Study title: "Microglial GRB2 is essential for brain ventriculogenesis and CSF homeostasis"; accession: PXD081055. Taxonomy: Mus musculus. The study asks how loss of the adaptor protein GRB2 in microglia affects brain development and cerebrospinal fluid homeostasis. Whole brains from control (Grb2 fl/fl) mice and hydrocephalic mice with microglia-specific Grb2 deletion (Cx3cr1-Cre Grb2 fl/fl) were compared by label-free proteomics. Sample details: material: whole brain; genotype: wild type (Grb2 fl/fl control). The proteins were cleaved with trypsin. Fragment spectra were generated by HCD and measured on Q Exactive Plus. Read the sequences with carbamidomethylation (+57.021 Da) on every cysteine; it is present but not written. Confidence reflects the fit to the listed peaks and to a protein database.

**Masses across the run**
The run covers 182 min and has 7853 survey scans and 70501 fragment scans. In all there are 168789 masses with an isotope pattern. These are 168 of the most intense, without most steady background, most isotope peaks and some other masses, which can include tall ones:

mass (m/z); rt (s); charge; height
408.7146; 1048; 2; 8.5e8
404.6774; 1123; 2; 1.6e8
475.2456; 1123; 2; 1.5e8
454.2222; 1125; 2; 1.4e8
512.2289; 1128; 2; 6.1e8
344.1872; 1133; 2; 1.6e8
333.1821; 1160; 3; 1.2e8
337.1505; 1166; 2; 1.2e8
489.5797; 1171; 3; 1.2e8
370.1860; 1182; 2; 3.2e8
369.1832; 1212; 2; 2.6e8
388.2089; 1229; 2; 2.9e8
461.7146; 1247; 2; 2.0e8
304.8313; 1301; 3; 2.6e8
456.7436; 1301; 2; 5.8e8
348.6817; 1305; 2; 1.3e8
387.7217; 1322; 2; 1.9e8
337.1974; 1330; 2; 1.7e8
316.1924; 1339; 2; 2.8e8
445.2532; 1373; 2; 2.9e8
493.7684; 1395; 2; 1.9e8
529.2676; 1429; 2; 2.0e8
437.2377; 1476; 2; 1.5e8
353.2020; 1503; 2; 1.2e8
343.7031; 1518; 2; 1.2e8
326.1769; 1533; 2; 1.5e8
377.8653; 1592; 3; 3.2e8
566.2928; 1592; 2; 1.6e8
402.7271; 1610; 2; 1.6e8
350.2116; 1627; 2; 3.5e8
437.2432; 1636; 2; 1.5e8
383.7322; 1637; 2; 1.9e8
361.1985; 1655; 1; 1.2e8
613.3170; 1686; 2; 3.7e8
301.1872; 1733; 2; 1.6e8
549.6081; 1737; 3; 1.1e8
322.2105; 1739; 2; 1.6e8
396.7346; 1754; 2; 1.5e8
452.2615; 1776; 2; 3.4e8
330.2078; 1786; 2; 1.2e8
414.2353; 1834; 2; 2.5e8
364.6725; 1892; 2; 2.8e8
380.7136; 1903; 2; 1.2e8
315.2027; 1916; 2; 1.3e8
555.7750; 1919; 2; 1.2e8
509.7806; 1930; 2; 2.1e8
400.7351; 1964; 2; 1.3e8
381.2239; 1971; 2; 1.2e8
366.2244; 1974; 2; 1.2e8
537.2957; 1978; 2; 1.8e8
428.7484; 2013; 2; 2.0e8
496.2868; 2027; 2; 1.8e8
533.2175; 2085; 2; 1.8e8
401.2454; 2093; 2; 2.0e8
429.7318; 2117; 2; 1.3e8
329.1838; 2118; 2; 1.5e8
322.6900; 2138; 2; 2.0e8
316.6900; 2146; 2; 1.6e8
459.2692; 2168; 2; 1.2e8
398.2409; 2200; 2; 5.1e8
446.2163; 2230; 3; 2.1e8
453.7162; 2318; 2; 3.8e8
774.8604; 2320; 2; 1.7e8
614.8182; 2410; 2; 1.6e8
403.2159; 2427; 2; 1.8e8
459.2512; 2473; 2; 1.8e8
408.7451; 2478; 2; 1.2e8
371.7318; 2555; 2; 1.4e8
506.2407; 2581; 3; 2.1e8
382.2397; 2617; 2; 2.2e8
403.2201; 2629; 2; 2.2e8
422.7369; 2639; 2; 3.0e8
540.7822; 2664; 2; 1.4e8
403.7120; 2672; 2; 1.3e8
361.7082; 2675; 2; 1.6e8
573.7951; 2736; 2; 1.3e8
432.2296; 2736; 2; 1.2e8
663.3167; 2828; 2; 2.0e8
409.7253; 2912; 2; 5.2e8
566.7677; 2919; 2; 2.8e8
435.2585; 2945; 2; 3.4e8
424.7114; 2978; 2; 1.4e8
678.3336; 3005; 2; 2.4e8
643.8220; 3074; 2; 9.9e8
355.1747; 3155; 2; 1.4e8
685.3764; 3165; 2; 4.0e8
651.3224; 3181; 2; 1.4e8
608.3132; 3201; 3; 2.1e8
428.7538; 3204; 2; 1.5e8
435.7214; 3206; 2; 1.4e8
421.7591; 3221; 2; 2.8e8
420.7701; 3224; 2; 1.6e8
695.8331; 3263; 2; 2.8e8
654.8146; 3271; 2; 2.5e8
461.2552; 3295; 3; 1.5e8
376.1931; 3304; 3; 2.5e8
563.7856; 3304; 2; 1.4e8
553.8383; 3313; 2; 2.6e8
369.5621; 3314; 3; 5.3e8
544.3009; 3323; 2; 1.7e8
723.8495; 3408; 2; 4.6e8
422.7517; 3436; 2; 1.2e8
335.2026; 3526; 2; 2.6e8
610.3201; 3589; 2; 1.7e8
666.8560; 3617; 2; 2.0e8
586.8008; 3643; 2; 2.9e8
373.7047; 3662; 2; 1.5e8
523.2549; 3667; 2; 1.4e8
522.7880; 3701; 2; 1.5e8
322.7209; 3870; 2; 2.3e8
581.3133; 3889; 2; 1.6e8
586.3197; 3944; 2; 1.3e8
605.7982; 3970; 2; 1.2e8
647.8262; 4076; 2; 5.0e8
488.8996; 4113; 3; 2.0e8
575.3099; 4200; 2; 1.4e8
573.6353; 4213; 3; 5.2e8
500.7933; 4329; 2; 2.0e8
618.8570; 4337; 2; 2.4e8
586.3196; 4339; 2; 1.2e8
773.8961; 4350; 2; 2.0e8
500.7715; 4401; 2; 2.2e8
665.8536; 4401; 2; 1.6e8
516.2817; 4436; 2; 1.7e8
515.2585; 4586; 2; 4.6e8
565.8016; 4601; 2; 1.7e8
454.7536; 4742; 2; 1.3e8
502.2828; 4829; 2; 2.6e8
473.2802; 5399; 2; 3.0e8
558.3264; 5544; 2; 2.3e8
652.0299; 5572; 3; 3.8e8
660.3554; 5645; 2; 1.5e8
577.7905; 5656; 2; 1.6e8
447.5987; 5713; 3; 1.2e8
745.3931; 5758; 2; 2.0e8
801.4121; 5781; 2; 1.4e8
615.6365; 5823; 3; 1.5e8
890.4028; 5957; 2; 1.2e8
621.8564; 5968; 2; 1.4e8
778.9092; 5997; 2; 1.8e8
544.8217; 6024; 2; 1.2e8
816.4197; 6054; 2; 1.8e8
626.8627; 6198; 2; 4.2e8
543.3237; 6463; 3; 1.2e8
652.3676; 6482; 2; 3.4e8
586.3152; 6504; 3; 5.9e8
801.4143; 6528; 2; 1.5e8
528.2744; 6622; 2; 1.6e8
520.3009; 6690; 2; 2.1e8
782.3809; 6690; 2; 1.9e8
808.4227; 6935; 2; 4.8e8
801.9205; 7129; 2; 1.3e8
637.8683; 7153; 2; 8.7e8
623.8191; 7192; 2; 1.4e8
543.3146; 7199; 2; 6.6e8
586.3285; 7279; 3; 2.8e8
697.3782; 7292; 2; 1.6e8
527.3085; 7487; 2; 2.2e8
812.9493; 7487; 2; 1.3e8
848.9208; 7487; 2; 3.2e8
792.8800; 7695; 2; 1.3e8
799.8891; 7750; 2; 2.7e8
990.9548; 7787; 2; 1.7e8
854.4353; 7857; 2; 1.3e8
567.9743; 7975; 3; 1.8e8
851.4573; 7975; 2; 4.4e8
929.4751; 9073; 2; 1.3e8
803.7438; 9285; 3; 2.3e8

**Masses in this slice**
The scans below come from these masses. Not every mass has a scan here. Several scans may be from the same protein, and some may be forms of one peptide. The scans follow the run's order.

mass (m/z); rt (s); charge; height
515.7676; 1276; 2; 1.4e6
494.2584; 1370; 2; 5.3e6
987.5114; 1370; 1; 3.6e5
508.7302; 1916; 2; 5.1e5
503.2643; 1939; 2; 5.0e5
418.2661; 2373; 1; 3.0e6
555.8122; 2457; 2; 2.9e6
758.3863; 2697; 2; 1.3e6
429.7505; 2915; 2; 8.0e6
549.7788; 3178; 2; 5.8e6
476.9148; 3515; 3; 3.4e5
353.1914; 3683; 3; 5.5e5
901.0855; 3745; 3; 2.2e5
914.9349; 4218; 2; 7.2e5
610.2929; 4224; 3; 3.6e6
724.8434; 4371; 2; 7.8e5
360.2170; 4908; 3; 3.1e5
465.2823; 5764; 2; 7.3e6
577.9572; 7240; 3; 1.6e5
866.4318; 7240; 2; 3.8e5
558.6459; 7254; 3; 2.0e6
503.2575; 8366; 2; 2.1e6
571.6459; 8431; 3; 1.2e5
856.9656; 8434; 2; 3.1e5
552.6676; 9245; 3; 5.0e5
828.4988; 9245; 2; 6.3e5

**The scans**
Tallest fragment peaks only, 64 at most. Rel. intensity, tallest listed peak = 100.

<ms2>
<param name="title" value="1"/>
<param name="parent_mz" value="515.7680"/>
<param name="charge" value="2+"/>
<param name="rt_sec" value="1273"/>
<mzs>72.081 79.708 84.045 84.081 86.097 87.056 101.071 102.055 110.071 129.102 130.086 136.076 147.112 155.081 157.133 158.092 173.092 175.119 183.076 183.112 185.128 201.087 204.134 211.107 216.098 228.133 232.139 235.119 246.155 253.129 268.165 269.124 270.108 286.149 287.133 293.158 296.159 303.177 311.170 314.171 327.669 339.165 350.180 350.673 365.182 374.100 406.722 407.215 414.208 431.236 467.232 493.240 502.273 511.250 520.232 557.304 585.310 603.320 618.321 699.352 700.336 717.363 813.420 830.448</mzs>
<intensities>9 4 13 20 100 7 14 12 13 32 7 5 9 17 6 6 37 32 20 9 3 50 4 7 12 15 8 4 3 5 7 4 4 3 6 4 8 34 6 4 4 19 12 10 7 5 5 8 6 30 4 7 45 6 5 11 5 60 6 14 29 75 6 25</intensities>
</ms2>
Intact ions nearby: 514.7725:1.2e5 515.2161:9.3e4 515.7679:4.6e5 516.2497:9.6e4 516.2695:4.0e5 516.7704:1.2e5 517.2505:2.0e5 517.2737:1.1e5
Ranking: {"EALNTAQGAR": "99%"}
Assignments: 175.119 y1 | 246.155 y2 | 303.177 y3 | 431.236 y4 | 502.273 y5 | 603.320 y6 | 717.363 y7 | 830.448 y8 | 201.087 b2 | 314.171 b3 | 158.092 y1-NH3 | 286.149 y3-NH3 | 414.208 y4-NH3 | 585.310 y6-H2O | 293.158 y6-H2O^2 | 699.352 y7-H2O | 700.336 y7-NH3 | 350.180 y7-H2O^2 | 350.673 y7-NH3^2 | 813.420 y8-NH3 | 406.722 y8-H2O^2 | 407.215 y8-NH3^2 | 183.076 b2-H2O | 296.159 b3-H2O | 511.250 b5-H2O | 102.055 a1 | 173.092 a2 | 157.133 internal-AL-CO | 185.128 internal-AL | 216.098 internal-NT | 228.133 internal-LN | 269.124 internal-NTA-H2O | 287.133 internal-NTA | 84.045 imm. E-H2O | 86.097 imm. L/I | 87.056 imm. N | 101.071 imm. Q

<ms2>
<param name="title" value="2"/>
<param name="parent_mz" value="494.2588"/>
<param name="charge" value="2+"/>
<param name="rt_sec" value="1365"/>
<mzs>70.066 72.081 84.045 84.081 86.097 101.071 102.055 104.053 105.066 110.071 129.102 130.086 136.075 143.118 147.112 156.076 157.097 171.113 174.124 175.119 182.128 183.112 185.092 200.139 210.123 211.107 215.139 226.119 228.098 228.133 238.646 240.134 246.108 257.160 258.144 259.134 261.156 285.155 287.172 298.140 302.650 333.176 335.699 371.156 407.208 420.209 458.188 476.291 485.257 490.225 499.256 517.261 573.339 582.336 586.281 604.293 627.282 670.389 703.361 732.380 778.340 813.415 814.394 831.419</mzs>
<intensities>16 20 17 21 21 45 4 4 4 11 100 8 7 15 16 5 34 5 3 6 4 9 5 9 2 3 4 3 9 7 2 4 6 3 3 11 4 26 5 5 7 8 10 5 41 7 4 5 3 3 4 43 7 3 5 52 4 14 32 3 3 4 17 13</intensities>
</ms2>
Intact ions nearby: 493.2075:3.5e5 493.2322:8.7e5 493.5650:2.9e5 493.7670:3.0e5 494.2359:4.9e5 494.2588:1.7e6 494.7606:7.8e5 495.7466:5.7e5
Ranking: {"GVQVSPSGEK": "99%"}
Assignments: 147.112 y1 | 333.176 y3 | 420.209 y4 | 517.261 y5 | 259.134 y5^2 | 604.293 y6 | 302.650 y6^2 | 703.361 y7 | 831.419 y8 | 157.097 b2 | 285.155 b3 | 130.086 y1-NH3 | 258.144 y2-H2O | 586.281 y6-H2O | 813.415 y8-H2O | 814.394 y8-NH3 | 407.208 y8-H2O^2 | 129.102 a2 | 257.160 a3 | 485.257 parent-H2O^2 | 185.092 internal-SP | 200.139 internal-VQ-CO | 228.133 internal-VQ | 371.156 internal-PSGE | 70.066 imm. P | 72.081 imm. V | 84.045 imm. E-H2O | 84.081 imm. K-NH3 | 101.071 imm. Q | 102.055 imm. E

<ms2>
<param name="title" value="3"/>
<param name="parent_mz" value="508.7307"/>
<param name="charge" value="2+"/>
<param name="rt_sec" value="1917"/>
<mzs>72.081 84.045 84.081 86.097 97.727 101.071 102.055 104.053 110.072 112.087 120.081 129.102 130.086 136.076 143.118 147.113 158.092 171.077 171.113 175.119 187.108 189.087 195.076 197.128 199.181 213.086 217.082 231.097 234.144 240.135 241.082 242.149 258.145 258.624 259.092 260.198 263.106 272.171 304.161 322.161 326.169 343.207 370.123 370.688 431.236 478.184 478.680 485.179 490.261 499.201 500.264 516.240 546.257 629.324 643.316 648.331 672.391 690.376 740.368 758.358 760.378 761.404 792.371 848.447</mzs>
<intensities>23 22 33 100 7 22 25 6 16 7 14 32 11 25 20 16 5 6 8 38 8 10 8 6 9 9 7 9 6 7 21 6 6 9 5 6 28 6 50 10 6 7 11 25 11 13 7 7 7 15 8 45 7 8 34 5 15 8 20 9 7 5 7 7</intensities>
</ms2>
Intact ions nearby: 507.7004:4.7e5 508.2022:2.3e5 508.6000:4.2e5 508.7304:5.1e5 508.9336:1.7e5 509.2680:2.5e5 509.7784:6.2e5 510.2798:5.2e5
Ranking: {"EEELPDER": "99%"}
Assignments: 175.119 y1 | 304.161 y2 | 516.240 y4 | 258.624 y4^2 | 629.324 y5 | 259.092 b2 | 158.092 y1-NH3 | 241.082 b2-H2O | 370.123 b3-H2O | 102.055 a1 | 231.097 a2 | 326.169 internal-LPD | 84.045 imm. E-H2O | 86.097 imm. L/I | 112.087 imm. R-NH3

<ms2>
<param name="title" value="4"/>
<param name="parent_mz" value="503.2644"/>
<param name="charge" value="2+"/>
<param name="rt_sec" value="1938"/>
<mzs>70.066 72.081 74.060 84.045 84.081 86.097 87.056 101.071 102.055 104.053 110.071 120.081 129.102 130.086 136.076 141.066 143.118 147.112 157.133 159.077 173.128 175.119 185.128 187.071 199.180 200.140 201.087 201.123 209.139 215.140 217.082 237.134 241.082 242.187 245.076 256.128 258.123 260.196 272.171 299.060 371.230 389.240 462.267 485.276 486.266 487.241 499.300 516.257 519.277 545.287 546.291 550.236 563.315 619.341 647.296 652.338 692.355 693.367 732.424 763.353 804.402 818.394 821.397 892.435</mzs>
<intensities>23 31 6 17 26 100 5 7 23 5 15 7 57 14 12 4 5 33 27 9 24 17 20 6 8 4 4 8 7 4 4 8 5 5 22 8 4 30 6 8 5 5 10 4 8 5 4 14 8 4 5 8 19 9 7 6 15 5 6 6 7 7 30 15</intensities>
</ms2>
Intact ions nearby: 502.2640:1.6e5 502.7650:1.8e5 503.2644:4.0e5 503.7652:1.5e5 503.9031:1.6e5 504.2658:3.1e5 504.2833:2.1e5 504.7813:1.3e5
Ranking: {"LAEETSSLR": "99%"}
Assignments: 175.119 y1 | 462.267 y4 | 563.315 y5 | 692.355 y6 | 821.397 y7 | 892.435 y8 | 185.128 b2 | 546.291 y5-NH3 | 157.133 a2 | 74.060 imm. T | 84.045 imm. E-H2O | 86.097 imm. L/I | 102.055 imm. E

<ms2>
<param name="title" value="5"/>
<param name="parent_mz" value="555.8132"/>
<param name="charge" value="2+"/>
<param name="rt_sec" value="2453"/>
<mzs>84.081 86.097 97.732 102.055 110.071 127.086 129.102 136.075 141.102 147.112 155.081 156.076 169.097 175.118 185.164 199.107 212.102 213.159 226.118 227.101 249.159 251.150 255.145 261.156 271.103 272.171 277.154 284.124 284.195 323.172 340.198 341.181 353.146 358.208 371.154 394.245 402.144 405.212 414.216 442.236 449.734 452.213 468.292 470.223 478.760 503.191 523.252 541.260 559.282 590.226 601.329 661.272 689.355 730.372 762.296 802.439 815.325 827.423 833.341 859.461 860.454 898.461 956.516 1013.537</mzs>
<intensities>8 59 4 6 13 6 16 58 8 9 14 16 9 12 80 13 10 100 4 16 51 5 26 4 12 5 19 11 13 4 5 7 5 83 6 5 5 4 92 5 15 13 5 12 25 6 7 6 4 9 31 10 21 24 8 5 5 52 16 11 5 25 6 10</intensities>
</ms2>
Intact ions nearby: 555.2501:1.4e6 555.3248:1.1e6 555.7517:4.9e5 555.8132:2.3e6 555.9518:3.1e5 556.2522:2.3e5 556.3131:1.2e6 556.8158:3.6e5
Ranking: {"VLAPEGSVPNK": "99%"}
Assignments: 147.112 y1 | 261.156 y2 | 358.208 y3 | 601.329 y6 | 730.372 y7 | 827.423 y8 | 414.216 y8^2 | 898.461 y9 | 449.734 y9^2 | 213.159 b2 | 284.195 b3 | 129.102 y1-H2O | 340.198 y3-H2O | 341.181 y3-NH3 | 405.212 y8-H2O^2 | 185.164 a2 | 141.102 internal-AP-CO | 169.097 internal-AP | 199.107 internal-PE-CO | 212.102 internal-PN | 227.101 internal-PE | 284.124 internal-PEG | 371.154 internal-PEGS | 470.223 internal-PEGSV | 84.081 imm. K-NH3 | 86.097 imm. L/I | 102.055 imm. E

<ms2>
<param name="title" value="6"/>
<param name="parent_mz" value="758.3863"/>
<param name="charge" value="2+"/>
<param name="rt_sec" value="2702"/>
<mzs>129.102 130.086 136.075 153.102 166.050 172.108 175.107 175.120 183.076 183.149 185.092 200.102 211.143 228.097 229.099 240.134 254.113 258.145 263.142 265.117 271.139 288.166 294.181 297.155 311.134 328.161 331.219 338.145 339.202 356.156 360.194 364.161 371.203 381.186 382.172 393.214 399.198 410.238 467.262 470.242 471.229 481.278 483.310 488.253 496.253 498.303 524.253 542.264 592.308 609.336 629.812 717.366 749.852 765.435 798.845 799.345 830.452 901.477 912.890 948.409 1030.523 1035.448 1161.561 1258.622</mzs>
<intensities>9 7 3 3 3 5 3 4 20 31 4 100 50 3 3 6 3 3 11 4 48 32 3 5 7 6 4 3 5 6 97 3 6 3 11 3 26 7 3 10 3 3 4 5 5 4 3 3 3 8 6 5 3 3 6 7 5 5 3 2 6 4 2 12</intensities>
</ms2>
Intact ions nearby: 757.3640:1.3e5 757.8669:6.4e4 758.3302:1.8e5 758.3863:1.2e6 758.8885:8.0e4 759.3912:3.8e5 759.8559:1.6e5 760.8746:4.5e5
Relative to scan 1, the neutral mass is about 485.24 Da heavier. The peaks in common include scan 1's y1, y7 and y8.
Ranking: {"KEPMEALNTAQGAR": "90%"}
Assignments: 175.120 y1 | 717.366 y7 | 830.452 y8 | 901.477 y9 | 1030.523 y10 | 1161.561 y11 | 1258.622 y12 | 629.812 y12^2 | 258.145 b2 | 240.134 b2-H2O

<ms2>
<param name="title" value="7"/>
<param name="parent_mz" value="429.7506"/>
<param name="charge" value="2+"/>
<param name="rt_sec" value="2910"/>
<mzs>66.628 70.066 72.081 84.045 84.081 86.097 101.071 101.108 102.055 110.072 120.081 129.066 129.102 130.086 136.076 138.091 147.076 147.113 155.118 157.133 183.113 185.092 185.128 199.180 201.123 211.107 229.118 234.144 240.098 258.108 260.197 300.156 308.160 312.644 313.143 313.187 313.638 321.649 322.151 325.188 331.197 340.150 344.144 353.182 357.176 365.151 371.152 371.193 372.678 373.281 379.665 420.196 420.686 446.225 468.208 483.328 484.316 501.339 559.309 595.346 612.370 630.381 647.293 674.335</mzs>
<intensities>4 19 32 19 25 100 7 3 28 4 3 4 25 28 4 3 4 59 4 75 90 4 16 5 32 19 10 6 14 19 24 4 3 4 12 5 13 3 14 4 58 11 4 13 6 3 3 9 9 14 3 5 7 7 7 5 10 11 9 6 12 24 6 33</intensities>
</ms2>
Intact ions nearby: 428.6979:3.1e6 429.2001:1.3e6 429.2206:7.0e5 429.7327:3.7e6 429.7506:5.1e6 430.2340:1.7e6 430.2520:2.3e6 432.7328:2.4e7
Ranking: {"EVEQLIK": "99%"}
Assignments: 147.113 y1 | 260.197 y2 | 373.281 y3 | 501.339 y4 | 630.381 y5 | 229.118 b2 | 129.102 y1-H2O | 130.086 y1-NH3 | 483.328 y4-H2O | 484.316 y4-NH3 | 612.370 y5-H2O | 211.107 b2-H2O | 340.150 b3-H2O | 468.208 b4-H2O | 102.055 a1 | 201.123 a2 | 240.098 internal-EQ-H2O | 258.108 internal-EQ | 353.182 internal-EQL-H2O | 357.176 internal-VEQ | 371.193 internal-EQL | 72.081 imm. V | 84.045 imm. E-H2O | 84.081 imm. K-NH3 | 86.097 imm. L/I | 101.071 imm. Q | 101.108 imm. K
Likely also present: ALDLDPSK, 2+, precursor 429.73. Ions: 185.128 b2 | 234.144 y2 | 300.156 b3 | 331.197 y3 | 446.225 y4 | 559.309 y5 | 674.335 y6

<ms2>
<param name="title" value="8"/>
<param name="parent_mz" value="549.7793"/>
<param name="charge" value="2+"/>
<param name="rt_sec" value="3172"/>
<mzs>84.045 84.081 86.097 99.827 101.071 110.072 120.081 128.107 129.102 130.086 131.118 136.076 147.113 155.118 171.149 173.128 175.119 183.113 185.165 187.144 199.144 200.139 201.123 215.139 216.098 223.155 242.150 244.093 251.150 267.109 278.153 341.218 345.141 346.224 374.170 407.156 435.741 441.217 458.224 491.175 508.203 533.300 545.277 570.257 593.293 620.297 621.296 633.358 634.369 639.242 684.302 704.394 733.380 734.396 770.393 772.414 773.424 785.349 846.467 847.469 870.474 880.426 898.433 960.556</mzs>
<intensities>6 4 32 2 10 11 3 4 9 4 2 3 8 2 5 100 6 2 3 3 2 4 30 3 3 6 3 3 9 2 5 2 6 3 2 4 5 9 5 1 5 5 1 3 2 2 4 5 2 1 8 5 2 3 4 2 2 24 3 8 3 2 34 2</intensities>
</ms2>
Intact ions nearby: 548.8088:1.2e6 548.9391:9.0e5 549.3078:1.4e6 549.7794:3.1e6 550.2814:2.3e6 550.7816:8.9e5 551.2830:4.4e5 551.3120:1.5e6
Ranking: {"TVITNEYMK": "99%"}
Assignments: 147.113 y1 | 278.153 y2 | 441.217 y3 | 570.257 y4 | 684.302 y5 | 785.349 y6 | 898.433 y7 | 201.123 b2 | 129.102 y1-H2O | 130.086 y1-NH3 | 880.426 y7-H2O | 183.113 b2-H2O | 173.128 a2 | 187.144 internal-IT-CO | 215.139 internal-IT | 216.098 internal-TN | 244.093 internal-NE | 345.141 internal-TNE | 407.156 internal-NEY | 458.224 internal-ITNE | 508.203 internal-TNEY | 84.045 imm. E-H2O | 84.081 imm. K-NH3 | 86.097 imm. L/I | 136.076 imm. Y

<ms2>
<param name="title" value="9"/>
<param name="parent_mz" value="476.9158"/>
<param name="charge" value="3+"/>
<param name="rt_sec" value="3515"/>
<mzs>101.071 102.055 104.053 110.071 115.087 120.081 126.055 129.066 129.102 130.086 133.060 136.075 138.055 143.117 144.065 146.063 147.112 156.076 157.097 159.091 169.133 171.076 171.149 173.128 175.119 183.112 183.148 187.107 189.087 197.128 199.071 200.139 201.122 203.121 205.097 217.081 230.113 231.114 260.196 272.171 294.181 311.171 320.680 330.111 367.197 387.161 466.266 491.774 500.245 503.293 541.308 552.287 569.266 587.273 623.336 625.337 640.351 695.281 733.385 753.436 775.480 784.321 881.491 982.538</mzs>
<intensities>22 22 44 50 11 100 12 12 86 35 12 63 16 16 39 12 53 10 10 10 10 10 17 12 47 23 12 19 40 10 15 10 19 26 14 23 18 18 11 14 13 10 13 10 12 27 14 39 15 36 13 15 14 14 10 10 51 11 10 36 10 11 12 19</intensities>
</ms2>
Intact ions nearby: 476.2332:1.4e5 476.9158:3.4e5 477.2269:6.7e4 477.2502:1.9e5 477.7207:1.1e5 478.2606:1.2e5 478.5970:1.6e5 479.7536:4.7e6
Ranking: {"DTMVTQLHSQIR": "99%"}
Assignments: 175.119 y1 | 503.293 y4 | 640.351 y5 | 320.680 y5^2 | 753.436 y6 | 881.491 y7 | 982.538 y8 | 491.774 y8^2 | 541.308 y9^2 | 217.081 b2 | 199.071 b2-H2O | 330.111 b3-H2O | 189.087 a2 | 101.071 imm. Q | 104.053 imm. M | 110.071 imm. H

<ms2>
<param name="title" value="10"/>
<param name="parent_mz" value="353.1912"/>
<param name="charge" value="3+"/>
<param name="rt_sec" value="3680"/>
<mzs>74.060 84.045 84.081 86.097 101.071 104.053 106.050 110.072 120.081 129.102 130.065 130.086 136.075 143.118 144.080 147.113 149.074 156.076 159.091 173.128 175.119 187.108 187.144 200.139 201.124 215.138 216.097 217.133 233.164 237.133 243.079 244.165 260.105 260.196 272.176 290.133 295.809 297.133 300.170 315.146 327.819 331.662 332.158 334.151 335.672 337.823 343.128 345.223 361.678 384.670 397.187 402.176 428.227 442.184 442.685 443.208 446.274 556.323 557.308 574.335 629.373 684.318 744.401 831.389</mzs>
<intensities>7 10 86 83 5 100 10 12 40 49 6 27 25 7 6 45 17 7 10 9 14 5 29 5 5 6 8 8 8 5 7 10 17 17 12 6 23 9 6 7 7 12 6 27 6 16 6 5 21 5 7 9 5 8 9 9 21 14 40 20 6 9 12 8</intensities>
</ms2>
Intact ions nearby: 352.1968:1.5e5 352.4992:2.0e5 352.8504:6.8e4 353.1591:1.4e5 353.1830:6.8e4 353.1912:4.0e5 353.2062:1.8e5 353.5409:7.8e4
Ranking: {"EALSRQEPK": "95%"}
Assignments: 147.113 y1 | 74.060 y1^2 | 244.165 y2 | 187.108 y3^2 | 744.401 y6 | 557.308 b5 | 129.102 y1-H2O | 130.086 y1-NH3 | 84.045 imm. E-H2O | 84.081 imm. K-NH3 | 86.097 imm. L/I | 101.071 imm. Q

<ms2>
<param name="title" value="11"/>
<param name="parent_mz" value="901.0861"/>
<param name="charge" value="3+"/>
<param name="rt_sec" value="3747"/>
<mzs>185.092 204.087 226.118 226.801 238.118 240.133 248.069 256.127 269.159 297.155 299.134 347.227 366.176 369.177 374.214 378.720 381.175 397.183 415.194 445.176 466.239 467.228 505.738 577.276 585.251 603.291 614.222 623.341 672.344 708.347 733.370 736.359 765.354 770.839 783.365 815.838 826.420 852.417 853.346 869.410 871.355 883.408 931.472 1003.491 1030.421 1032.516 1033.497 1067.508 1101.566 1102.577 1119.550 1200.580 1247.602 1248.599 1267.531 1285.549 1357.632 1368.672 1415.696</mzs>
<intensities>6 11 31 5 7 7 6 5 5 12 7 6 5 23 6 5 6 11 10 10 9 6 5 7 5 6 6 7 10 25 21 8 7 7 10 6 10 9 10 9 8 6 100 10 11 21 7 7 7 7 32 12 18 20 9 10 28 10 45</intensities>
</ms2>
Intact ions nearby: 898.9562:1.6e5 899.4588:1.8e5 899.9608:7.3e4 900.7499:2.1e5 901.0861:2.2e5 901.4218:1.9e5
Ranking: {"AAGGSAPAAESCPSAPAGASTPTGVDDLSK isolated at M+1": "90%"}
Assignments: 347.227 y3 | 577.276 y5 | 733.370 y7 | 931.472 y9 | 466.239 y9^2 | 1032.516 y10 | 1119.550 y11 | 1247.602 y13 | 1415.696 y15 | 708.347 y15^2 | 415.194 b6 | 783.365 b10 | 1030.421 b12 | 1285.549 b15 | 397.183 b6-H2O | 765.354 b10-H2O | 1267.531 b15-H2O | 185.092 internal-PS | 226.118 internal-PAG | 238.118 internal-SAP-H2O | 240.133 internal-APA | 248.069 internal-SC | 256.127 internal-SAP | 297.155 internal-APAG | 369.177 internal-PAAE | 585.251 internal-PTGVDD | 1248.599 y13+i

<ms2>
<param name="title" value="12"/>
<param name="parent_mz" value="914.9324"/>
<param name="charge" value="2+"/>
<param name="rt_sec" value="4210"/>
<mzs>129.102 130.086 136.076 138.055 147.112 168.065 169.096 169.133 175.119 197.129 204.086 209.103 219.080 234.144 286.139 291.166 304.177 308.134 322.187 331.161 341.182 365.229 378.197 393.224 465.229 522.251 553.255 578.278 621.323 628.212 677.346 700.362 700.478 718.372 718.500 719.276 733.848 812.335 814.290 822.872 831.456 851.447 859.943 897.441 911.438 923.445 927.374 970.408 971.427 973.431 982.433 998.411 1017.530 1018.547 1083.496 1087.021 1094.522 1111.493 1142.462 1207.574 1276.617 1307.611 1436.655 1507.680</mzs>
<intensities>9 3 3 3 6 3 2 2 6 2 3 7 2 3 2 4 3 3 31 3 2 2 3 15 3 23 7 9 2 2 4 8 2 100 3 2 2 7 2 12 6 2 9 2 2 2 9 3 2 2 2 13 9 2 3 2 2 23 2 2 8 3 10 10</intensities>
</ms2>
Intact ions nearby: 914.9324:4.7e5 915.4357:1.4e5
Ranking: {"LAHACGSDWIPVGSSGSK": "99%"}
Assignments: 147.112 y1 | 234.144 y2 | 291.166 y3 | 378.197 y4 | 465.229 y5 | 522.251 y6 | 621.323 y7 | 718.372 y8 | 831.456 y9 | 1017.530 y10 | 1276.617 y13 | 1436.655 y14 | 1507.680 y15 | 822.872 y16^2 | 322.187 b3 | 393.224 b4 | 553.255 b5 | 812.335 b8 | 998.411 b9 | 1111.493 b10 | 1307.611 b12 | 129.102 y1-H2O | 130.086 y1-NH3 | 700.362 y8-H2O | 304.177 b3-H2O | 365.229 a4 | 1083.496 a10 | 169.133 internal-PV-CO | 197.129 internal-PV | 209.103 internal-AH | 331.161 internal-VGSS | 341.182 internal-PVGS

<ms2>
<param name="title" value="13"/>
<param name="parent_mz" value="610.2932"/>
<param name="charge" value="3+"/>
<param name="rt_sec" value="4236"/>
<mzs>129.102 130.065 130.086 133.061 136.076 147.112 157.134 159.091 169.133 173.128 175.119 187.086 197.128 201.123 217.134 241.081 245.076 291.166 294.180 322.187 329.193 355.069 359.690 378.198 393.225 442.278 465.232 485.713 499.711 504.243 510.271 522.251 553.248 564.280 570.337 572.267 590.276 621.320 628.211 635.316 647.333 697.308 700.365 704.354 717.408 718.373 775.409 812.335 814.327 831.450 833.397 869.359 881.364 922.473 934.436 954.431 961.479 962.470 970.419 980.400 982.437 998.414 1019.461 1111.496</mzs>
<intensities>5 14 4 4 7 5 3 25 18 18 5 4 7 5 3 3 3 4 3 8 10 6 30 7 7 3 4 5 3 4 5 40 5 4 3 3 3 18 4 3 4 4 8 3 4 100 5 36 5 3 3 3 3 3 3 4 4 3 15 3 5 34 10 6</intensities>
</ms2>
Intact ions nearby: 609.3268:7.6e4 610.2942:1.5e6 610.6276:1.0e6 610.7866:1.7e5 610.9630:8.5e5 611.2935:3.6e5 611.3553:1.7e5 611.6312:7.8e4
Same neutral mass as scan 12, in a different charge state and at about the same time. The peaks in common include scan 12's y1, y3, y4, y5, y6, y7, y8 and y9.
Ranking: {"LAHACGSDWIPVGSSGSK": "99%"}
Assignments: 147.112 y1 | 291.166 y3 | 378.198 y4 | 465.232 y5 | 522.251 y6 | 621.320 y7 | 718.373 y8 | 359.690 y8^2 | 831.450 y9 | 322.187 b3 | 393.225 b4 | 697.308 b7 | 812.335 b8 | 998.414 b9 | 499.711 b9^2 | 1111.496 b10 | 129.102 y1-H2O | 130.086 y1-NH3 | 504.243 y6-H2O | 700.365 y8-H2O | 980.400 b9-H2O | 157.134 a2 | 970.419 a9 | 169.133 internal-PV-CO | 197.128 internal-PV | 159.091 imm. W

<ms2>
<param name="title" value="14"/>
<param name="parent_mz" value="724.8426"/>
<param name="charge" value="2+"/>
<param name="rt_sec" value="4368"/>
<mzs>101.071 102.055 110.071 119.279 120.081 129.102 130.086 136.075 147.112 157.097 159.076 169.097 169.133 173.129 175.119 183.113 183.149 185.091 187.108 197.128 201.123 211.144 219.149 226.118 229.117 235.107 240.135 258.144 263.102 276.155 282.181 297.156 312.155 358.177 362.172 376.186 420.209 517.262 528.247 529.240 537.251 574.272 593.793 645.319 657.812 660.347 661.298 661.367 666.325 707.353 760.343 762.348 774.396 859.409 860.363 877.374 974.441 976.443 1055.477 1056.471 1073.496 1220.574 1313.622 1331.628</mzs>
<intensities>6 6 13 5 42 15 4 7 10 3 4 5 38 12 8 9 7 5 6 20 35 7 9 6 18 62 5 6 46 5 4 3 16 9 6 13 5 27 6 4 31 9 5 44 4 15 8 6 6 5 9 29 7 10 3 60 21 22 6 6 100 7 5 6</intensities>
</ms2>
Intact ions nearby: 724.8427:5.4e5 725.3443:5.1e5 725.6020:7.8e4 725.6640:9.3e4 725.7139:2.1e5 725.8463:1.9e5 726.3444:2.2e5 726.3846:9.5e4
Ranking: {"DFLPVDTSNNNGR": "99%"}
Assignments: 175.119 y1 | 574.272 y5 | 661.298 y6 | 762.348 y7 | 877.374 y8 | 976.443 y9 | 1073.496 y10 | 537.251 y10^2 | 593.793 y11^2 | 263.102 b2 | 376.186 b3 | 1055.477 y10-H2O | 1056.471 y10-NH3 | 528.247 y10-H2O^2 | 358.177 b3-H2O | 235.107 a2 | 169.133 internal-PV-CO | 183.149 internal-LP-CO | 197.128 internal-PV | 211.144 internal-LP | 312.155 internal-PVD | 120.081 imm. F

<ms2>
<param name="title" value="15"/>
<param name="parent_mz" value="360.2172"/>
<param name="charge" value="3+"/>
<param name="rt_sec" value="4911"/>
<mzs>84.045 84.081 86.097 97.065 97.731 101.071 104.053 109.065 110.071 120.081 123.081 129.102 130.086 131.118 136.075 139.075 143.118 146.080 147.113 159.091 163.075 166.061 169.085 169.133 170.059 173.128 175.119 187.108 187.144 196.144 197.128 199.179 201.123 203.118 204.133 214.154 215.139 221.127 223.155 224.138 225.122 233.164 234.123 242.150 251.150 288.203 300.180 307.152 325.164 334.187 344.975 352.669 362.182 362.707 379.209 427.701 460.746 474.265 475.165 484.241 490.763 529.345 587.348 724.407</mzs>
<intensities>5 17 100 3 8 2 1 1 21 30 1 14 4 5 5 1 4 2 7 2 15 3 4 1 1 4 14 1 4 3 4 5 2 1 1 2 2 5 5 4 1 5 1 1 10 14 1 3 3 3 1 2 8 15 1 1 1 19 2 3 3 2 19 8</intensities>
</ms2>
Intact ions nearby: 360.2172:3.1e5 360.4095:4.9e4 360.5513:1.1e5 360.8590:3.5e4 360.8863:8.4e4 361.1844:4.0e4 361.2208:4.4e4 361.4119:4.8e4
Ranking: {"LQLHLGEIR": "95%"}
Assignments: 175.119 y1 | 288.203 y2 | 474.265 y4 | 587.348 y5 | 724.407 y6 | 362.707 y6^2 | 242.150 b2 | 224.138 b2-H2O | 225.122 b2-NH3 | 214.154 a2 | 223.155 internal-LH-CO | 251.150 internal-LH | 379.209 internal-QLH | 84.045 imm. E-H2O | 86.097 imm. L/I | 101.071 imm. Q | 110.071 imm. H

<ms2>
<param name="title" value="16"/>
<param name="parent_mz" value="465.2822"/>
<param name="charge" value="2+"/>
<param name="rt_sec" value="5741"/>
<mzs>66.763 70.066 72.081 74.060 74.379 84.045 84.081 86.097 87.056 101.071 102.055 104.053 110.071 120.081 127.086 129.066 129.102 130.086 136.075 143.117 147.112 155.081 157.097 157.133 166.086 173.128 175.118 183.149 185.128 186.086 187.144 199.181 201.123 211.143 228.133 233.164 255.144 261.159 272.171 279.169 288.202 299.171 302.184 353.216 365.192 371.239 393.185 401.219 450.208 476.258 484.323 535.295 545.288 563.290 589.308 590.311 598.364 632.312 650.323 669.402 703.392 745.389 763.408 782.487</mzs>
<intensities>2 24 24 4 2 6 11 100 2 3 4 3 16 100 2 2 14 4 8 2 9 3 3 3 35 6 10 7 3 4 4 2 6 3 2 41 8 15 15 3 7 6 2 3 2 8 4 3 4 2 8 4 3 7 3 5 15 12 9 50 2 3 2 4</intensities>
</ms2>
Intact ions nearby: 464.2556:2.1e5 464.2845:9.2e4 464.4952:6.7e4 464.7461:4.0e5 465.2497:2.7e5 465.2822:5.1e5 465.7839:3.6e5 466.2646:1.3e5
Ranking: {"FLANLVPR": "99%"}
Assignments: 175.118 y1 | 272.171 y2 | 371.239 y3 | 484.323 y4 | 598.364 y5 | 669.402 y6 | 782.487 y7 | 261.159 b2 | 255.144 y2-NH3 | 233.164 a2 | 157.133 internal-LA-CO | 185.128 internal-LA | 186.086 internal-AN | 228.133 internal-NL | 299.171 internal-LAN | 70.066 imm. P | 72.081 imm. V | 86.097 imm. L/I | 87.056 imm. N | 120.081 imm. F

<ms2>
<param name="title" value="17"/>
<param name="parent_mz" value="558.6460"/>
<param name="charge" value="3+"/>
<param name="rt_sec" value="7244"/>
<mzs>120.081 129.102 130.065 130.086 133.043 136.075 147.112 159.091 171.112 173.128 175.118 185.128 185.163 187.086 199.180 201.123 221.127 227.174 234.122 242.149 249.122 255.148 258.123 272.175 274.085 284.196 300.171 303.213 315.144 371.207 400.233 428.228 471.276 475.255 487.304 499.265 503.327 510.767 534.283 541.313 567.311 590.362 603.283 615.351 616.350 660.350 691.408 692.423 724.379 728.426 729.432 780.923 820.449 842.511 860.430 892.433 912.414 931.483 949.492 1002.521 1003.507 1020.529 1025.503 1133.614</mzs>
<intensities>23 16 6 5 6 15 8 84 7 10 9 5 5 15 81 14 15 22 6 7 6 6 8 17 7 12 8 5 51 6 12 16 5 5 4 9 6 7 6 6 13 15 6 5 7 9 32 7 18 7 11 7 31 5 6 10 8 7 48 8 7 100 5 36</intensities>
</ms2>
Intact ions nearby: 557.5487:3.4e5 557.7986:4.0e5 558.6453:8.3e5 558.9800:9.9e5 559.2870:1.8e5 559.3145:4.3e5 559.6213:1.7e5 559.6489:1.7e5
Ranking: {"ILGAWLAEETSSLRK": "99%"}
Assignments: 147.112 y1 | 303.213 y2 | 503.327 y4 | 590.362 y5 | 691.408 y6 | 820.449 y7 | 949.492 y8 | 475.255 y8^2 | 1020.529 y9 | 510.767 y9^2 | 1133.614 y10 | 567.311 y10^2 | 660.350 y11^2 | 724.379 y13^2 | 780.923 y14^2 | 227.174 b2 | 284.196 b3 | 541.313 b5 | 129.102 y1-H2O | 130.086 y1-NH3 | 931.483 y8-H2O | 1002.521 y9-H2O | 1003.507 y9-NH3 | 199.180 a2 | 171.112 internal-LG | 173.128 internal-SL-CO | 185.128 internal-LA | 201.123 internal-SL | 242.149 internal-LGA | 258.123 internal-AW | 272.175 internal-WL-CO | 300.171 internal-WL | 315.144 internal-GAW | 371.207 internal-AWL | 428.228 internal-LGAW | 159.091 imm. W

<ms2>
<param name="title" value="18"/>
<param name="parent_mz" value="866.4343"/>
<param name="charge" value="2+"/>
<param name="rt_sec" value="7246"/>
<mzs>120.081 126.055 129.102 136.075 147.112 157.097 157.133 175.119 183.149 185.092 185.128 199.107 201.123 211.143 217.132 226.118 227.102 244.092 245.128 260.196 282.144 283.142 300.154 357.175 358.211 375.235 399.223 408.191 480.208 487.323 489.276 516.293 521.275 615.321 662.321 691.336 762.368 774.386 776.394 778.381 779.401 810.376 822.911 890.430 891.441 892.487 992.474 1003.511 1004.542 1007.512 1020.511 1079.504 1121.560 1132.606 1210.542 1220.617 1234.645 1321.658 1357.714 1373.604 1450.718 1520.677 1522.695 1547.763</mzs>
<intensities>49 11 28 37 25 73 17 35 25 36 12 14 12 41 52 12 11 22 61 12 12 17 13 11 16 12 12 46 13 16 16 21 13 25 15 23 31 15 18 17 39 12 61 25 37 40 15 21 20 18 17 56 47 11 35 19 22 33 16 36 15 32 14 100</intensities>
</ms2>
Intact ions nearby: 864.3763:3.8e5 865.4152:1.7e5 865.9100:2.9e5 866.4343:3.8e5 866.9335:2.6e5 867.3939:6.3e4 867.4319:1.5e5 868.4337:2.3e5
Ranking: {"SPPESLNDLGAFESLR": "99%"}
Assignments: 175.119 y1 | 375.235 y3 | 779.401 y7 | 892.487 y8 | 1007.512 y9 | 1121.560 y10 | 1234.645 y11 | 1321.658 y12 | 1450.718 y13 | 1547.763 y14 | 774.386 y14^2 | 822.911 y15^2 | 185.092 b2 | 282.144 b3 | 358.211 y3-NH3 | 762.368 y7-NH3 | 480.208 b5-H2O | 992.474 b10-H2O | 157.097 a2 | 199.107 internal-PE-CO | 201.123 internal-SL | 227.102 internal-PE | 357.175 internal-DLGA | 120.081 imm. F

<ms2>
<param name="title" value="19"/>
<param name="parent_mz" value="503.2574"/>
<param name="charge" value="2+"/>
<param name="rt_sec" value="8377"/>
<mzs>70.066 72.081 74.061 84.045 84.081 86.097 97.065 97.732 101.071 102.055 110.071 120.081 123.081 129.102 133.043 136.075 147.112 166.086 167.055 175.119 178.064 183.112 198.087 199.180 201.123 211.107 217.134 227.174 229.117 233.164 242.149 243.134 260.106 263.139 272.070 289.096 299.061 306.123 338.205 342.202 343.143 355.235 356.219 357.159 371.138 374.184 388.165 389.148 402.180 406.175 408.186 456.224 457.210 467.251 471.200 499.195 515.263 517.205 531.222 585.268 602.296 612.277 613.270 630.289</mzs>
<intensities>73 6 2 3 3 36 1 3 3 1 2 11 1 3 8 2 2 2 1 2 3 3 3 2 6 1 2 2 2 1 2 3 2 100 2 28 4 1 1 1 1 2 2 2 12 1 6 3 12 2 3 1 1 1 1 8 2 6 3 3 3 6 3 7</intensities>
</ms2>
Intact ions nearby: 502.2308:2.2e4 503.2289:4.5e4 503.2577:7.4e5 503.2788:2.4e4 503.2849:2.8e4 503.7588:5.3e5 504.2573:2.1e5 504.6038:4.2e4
Ranking: {"EVCQLLPF": "99%"}
Assignments: 166.086 y1 | 263.139 y2 | 229.117 b2 | 389.148 b3 | 517.205 b4 | 630.289 b5 | 211.107 b2-H2O | 371.138 b3-H2O | 499.195 b4-H2O | 612.277 b5-H2O | 102.055 a1 | 201.123 a2 | 602.296 a5 | 199.180 internal-LL-CO | 227.174 internal-LL | 242.149 internal-QL | 260.106 internal-VC | 289.096 internal-CQ | 355.235 internal-QLL | 388.165 internal-VCQ | 402.180 internal-CQL | 515.263 internal-CQLL | 70.066 imm. P | 72.081 imm. V | 84.045 imm. E-H2O | 86.097 imm. L/I | 101.071 imm. Q | 120.081 imm. F | 133.043 imm. C(cam)

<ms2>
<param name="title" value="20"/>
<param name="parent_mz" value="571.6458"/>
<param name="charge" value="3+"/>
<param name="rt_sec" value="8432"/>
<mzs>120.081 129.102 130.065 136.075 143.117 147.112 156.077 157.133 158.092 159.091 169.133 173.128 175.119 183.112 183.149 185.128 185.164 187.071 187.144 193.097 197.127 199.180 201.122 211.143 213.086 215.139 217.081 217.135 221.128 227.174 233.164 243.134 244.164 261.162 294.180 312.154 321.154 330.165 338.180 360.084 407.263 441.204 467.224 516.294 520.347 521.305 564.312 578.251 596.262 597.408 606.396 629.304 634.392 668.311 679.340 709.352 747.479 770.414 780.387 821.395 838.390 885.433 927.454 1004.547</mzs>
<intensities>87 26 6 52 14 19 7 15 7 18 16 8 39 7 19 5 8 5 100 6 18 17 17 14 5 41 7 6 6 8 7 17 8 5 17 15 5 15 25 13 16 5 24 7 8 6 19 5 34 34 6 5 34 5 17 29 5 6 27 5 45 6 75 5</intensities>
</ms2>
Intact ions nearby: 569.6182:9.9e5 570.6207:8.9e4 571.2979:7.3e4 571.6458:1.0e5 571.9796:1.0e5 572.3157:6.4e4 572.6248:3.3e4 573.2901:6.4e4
Ranking: {"LPPVLNLQELEEYR": "99%"}
Assignments: 175.119 y1 | 338.180 y2 | 467.224 y3 | 596.262 y4 | 709.352 y5 | 838.390 y6 | 211.143 b2 | 407.263 b4 | 520.347 b5 | 634.392 b6 | 747.479 b7 | 158.092 y1-NH3 | 321.154 y2-NH3 | 578.251 y4-H2O | 183.149 a2 | 606.396 a6 | 294.180 internal-PPV | 521.305 internal-PPVLN | 136.075 imm. Y
Likely also present: TLFTDLFER, 2+, precursor 571.30. Ions: 215.139 b2 | 564.312 y4 | 679.340 y5 | 780.387 y6 | 927.454 y7

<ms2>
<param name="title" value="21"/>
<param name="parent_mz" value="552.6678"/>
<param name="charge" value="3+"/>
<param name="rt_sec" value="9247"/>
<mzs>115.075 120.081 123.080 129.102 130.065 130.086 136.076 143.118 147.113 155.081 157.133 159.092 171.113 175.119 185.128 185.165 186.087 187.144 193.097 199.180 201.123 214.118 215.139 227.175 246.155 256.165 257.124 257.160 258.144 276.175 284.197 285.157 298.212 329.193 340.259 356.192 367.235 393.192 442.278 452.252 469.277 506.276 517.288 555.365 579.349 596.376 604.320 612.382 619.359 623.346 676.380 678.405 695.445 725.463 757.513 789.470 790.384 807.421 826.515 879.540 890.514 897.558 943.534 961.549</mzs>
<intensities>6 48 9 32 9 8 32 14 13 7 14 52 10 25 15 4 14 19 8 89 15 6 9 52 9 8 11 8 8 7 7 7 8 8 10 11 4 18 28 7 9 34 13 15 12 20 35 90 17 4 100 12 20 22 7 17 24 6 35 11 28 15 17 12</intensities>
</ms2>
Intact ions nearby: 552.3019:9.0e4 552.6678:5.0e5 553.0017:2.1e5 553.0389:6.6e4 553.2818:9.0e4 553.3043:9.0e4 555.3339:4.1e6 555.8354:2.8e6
Ranking: {"LLLAANVATLGLLM[+15.9949]AR": "99%"}
Assignments: 175.119 y1 | 246.155 y2 | 393.192 y3 | 506.276 y4 | 619.359 y5 | 676.380 y6 | 789.470 y7 | 890.514 y8 | 961.549 y9 | 623.346 y12^2 | 227.175 b2 | 340.259 b3 | 596.376 b6 | 695.445 b7 | 329.193 y3-CH4SO | 442.278 y4-CH4SO | 555.365 y5-CH4SO | 612.382 y6-CH4SO | 725.463 y7-CH4SO | 826.515 y8-CH4SO | 943.534 y9-H2O | 579.349 b6-NH3 | 199.180 a2 | 256.165 internal-LAA | 257.124 internal-AAN | 284.197 internal-LGL | 285.157 internal-ANV | 298.212 internal-LLA | 356.192 internal-AANV

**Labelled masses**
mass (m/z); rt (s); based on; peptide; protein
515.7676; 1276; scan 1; EALNTAQGAR; Tmem65
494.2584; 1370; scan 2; GVQVSPSGEK; Ndufs6
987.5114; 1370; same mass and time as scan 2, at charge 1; GVQVSPSGEK; Ndufs6
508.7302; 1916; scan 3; EEELPDER; Ddhd1
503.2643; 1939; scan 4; LAEETSSLR; Ncdn
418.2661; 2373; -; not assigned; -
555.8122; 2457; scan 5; VLAPEGSVPNK; G3bp2
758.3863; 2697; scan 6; KEPMEALNTAQGAR; Tmem65
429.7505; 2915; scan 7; EVEQLIK; Psma4
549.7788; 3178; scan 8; TVITNEYMK; Pitpna
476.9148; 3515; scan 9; DTMVTQLHSQIR; Tsc1
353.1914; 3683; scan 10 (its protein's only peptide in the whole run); EALSRQEPK; Retnlb (rests on one peptide)
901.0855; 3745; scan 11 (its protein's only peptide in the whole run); AAGGSAPAAESCPSAPAGASTPTGVDDLSK isolated at M+1; Ccdc85a (rests on one peptide)
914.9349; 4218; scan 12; LAHACGSDWIPVGSSGSK; Ncdn
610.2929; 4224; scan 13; LAHACGSDWIPVGSSGSK; Ncdn
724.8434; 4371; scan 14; DFLPVDTSNNNGR; Ptprd
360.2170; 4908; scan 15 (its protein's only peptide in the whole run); LQLHLGEIR; Ccdc85a (rests on one peptide)
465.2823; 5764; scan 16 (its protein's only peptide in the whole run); FLANLVPR; Rem2 (rests on one peptide)
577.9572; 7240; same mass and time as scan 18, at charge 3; SPPESLNDLGAFESLR; Vps50
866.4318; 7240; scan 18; SPPESLNDLGAFESLR; Vps50
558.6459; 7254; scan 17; ILGAWLAEETSSLRK; Ncdn
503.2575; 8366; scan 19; EVCQLLPF; Ncdn
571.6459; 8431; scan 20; LPPVLNLQELEEYR; Vps50
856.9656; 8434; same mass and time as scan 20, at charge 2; LPPVLNLQELEEYR; Vps50
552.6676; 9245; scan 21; LLLAANVATLGLLM[+15.9949]AR; Ncdn
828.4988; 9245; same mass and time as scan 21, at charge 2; LLLAANVATLGLLM[+15.9949]AR; Ncdn

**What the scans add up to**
- Scans 1 and 6: 2 peptides of Transmembrane protein 65 (Tmem65, Q4VAE3). These scans cover residues 54-67 of its 234 residues.
- Scans 4, 12, 13, 17, 19 and 21: 5 peptides of Neurochondrin (Ncdn, Q9Z0E0). These scans cover residues 288-305, 398-420 and 563-578 of its 729 residues.
- Scans 11 and 15: 2 peptides of Coiled-coil domain-containing protein 85A (Ccdc85a, Q5SP85). These scans cover residues 4-33 and 76-84 of its 500 residues.
- Scans 18 and 20: 2 peptides of Syndetin (Vps50, Q8CI71). These scans cover residues 15-30 and 77-90 of its 964 residues.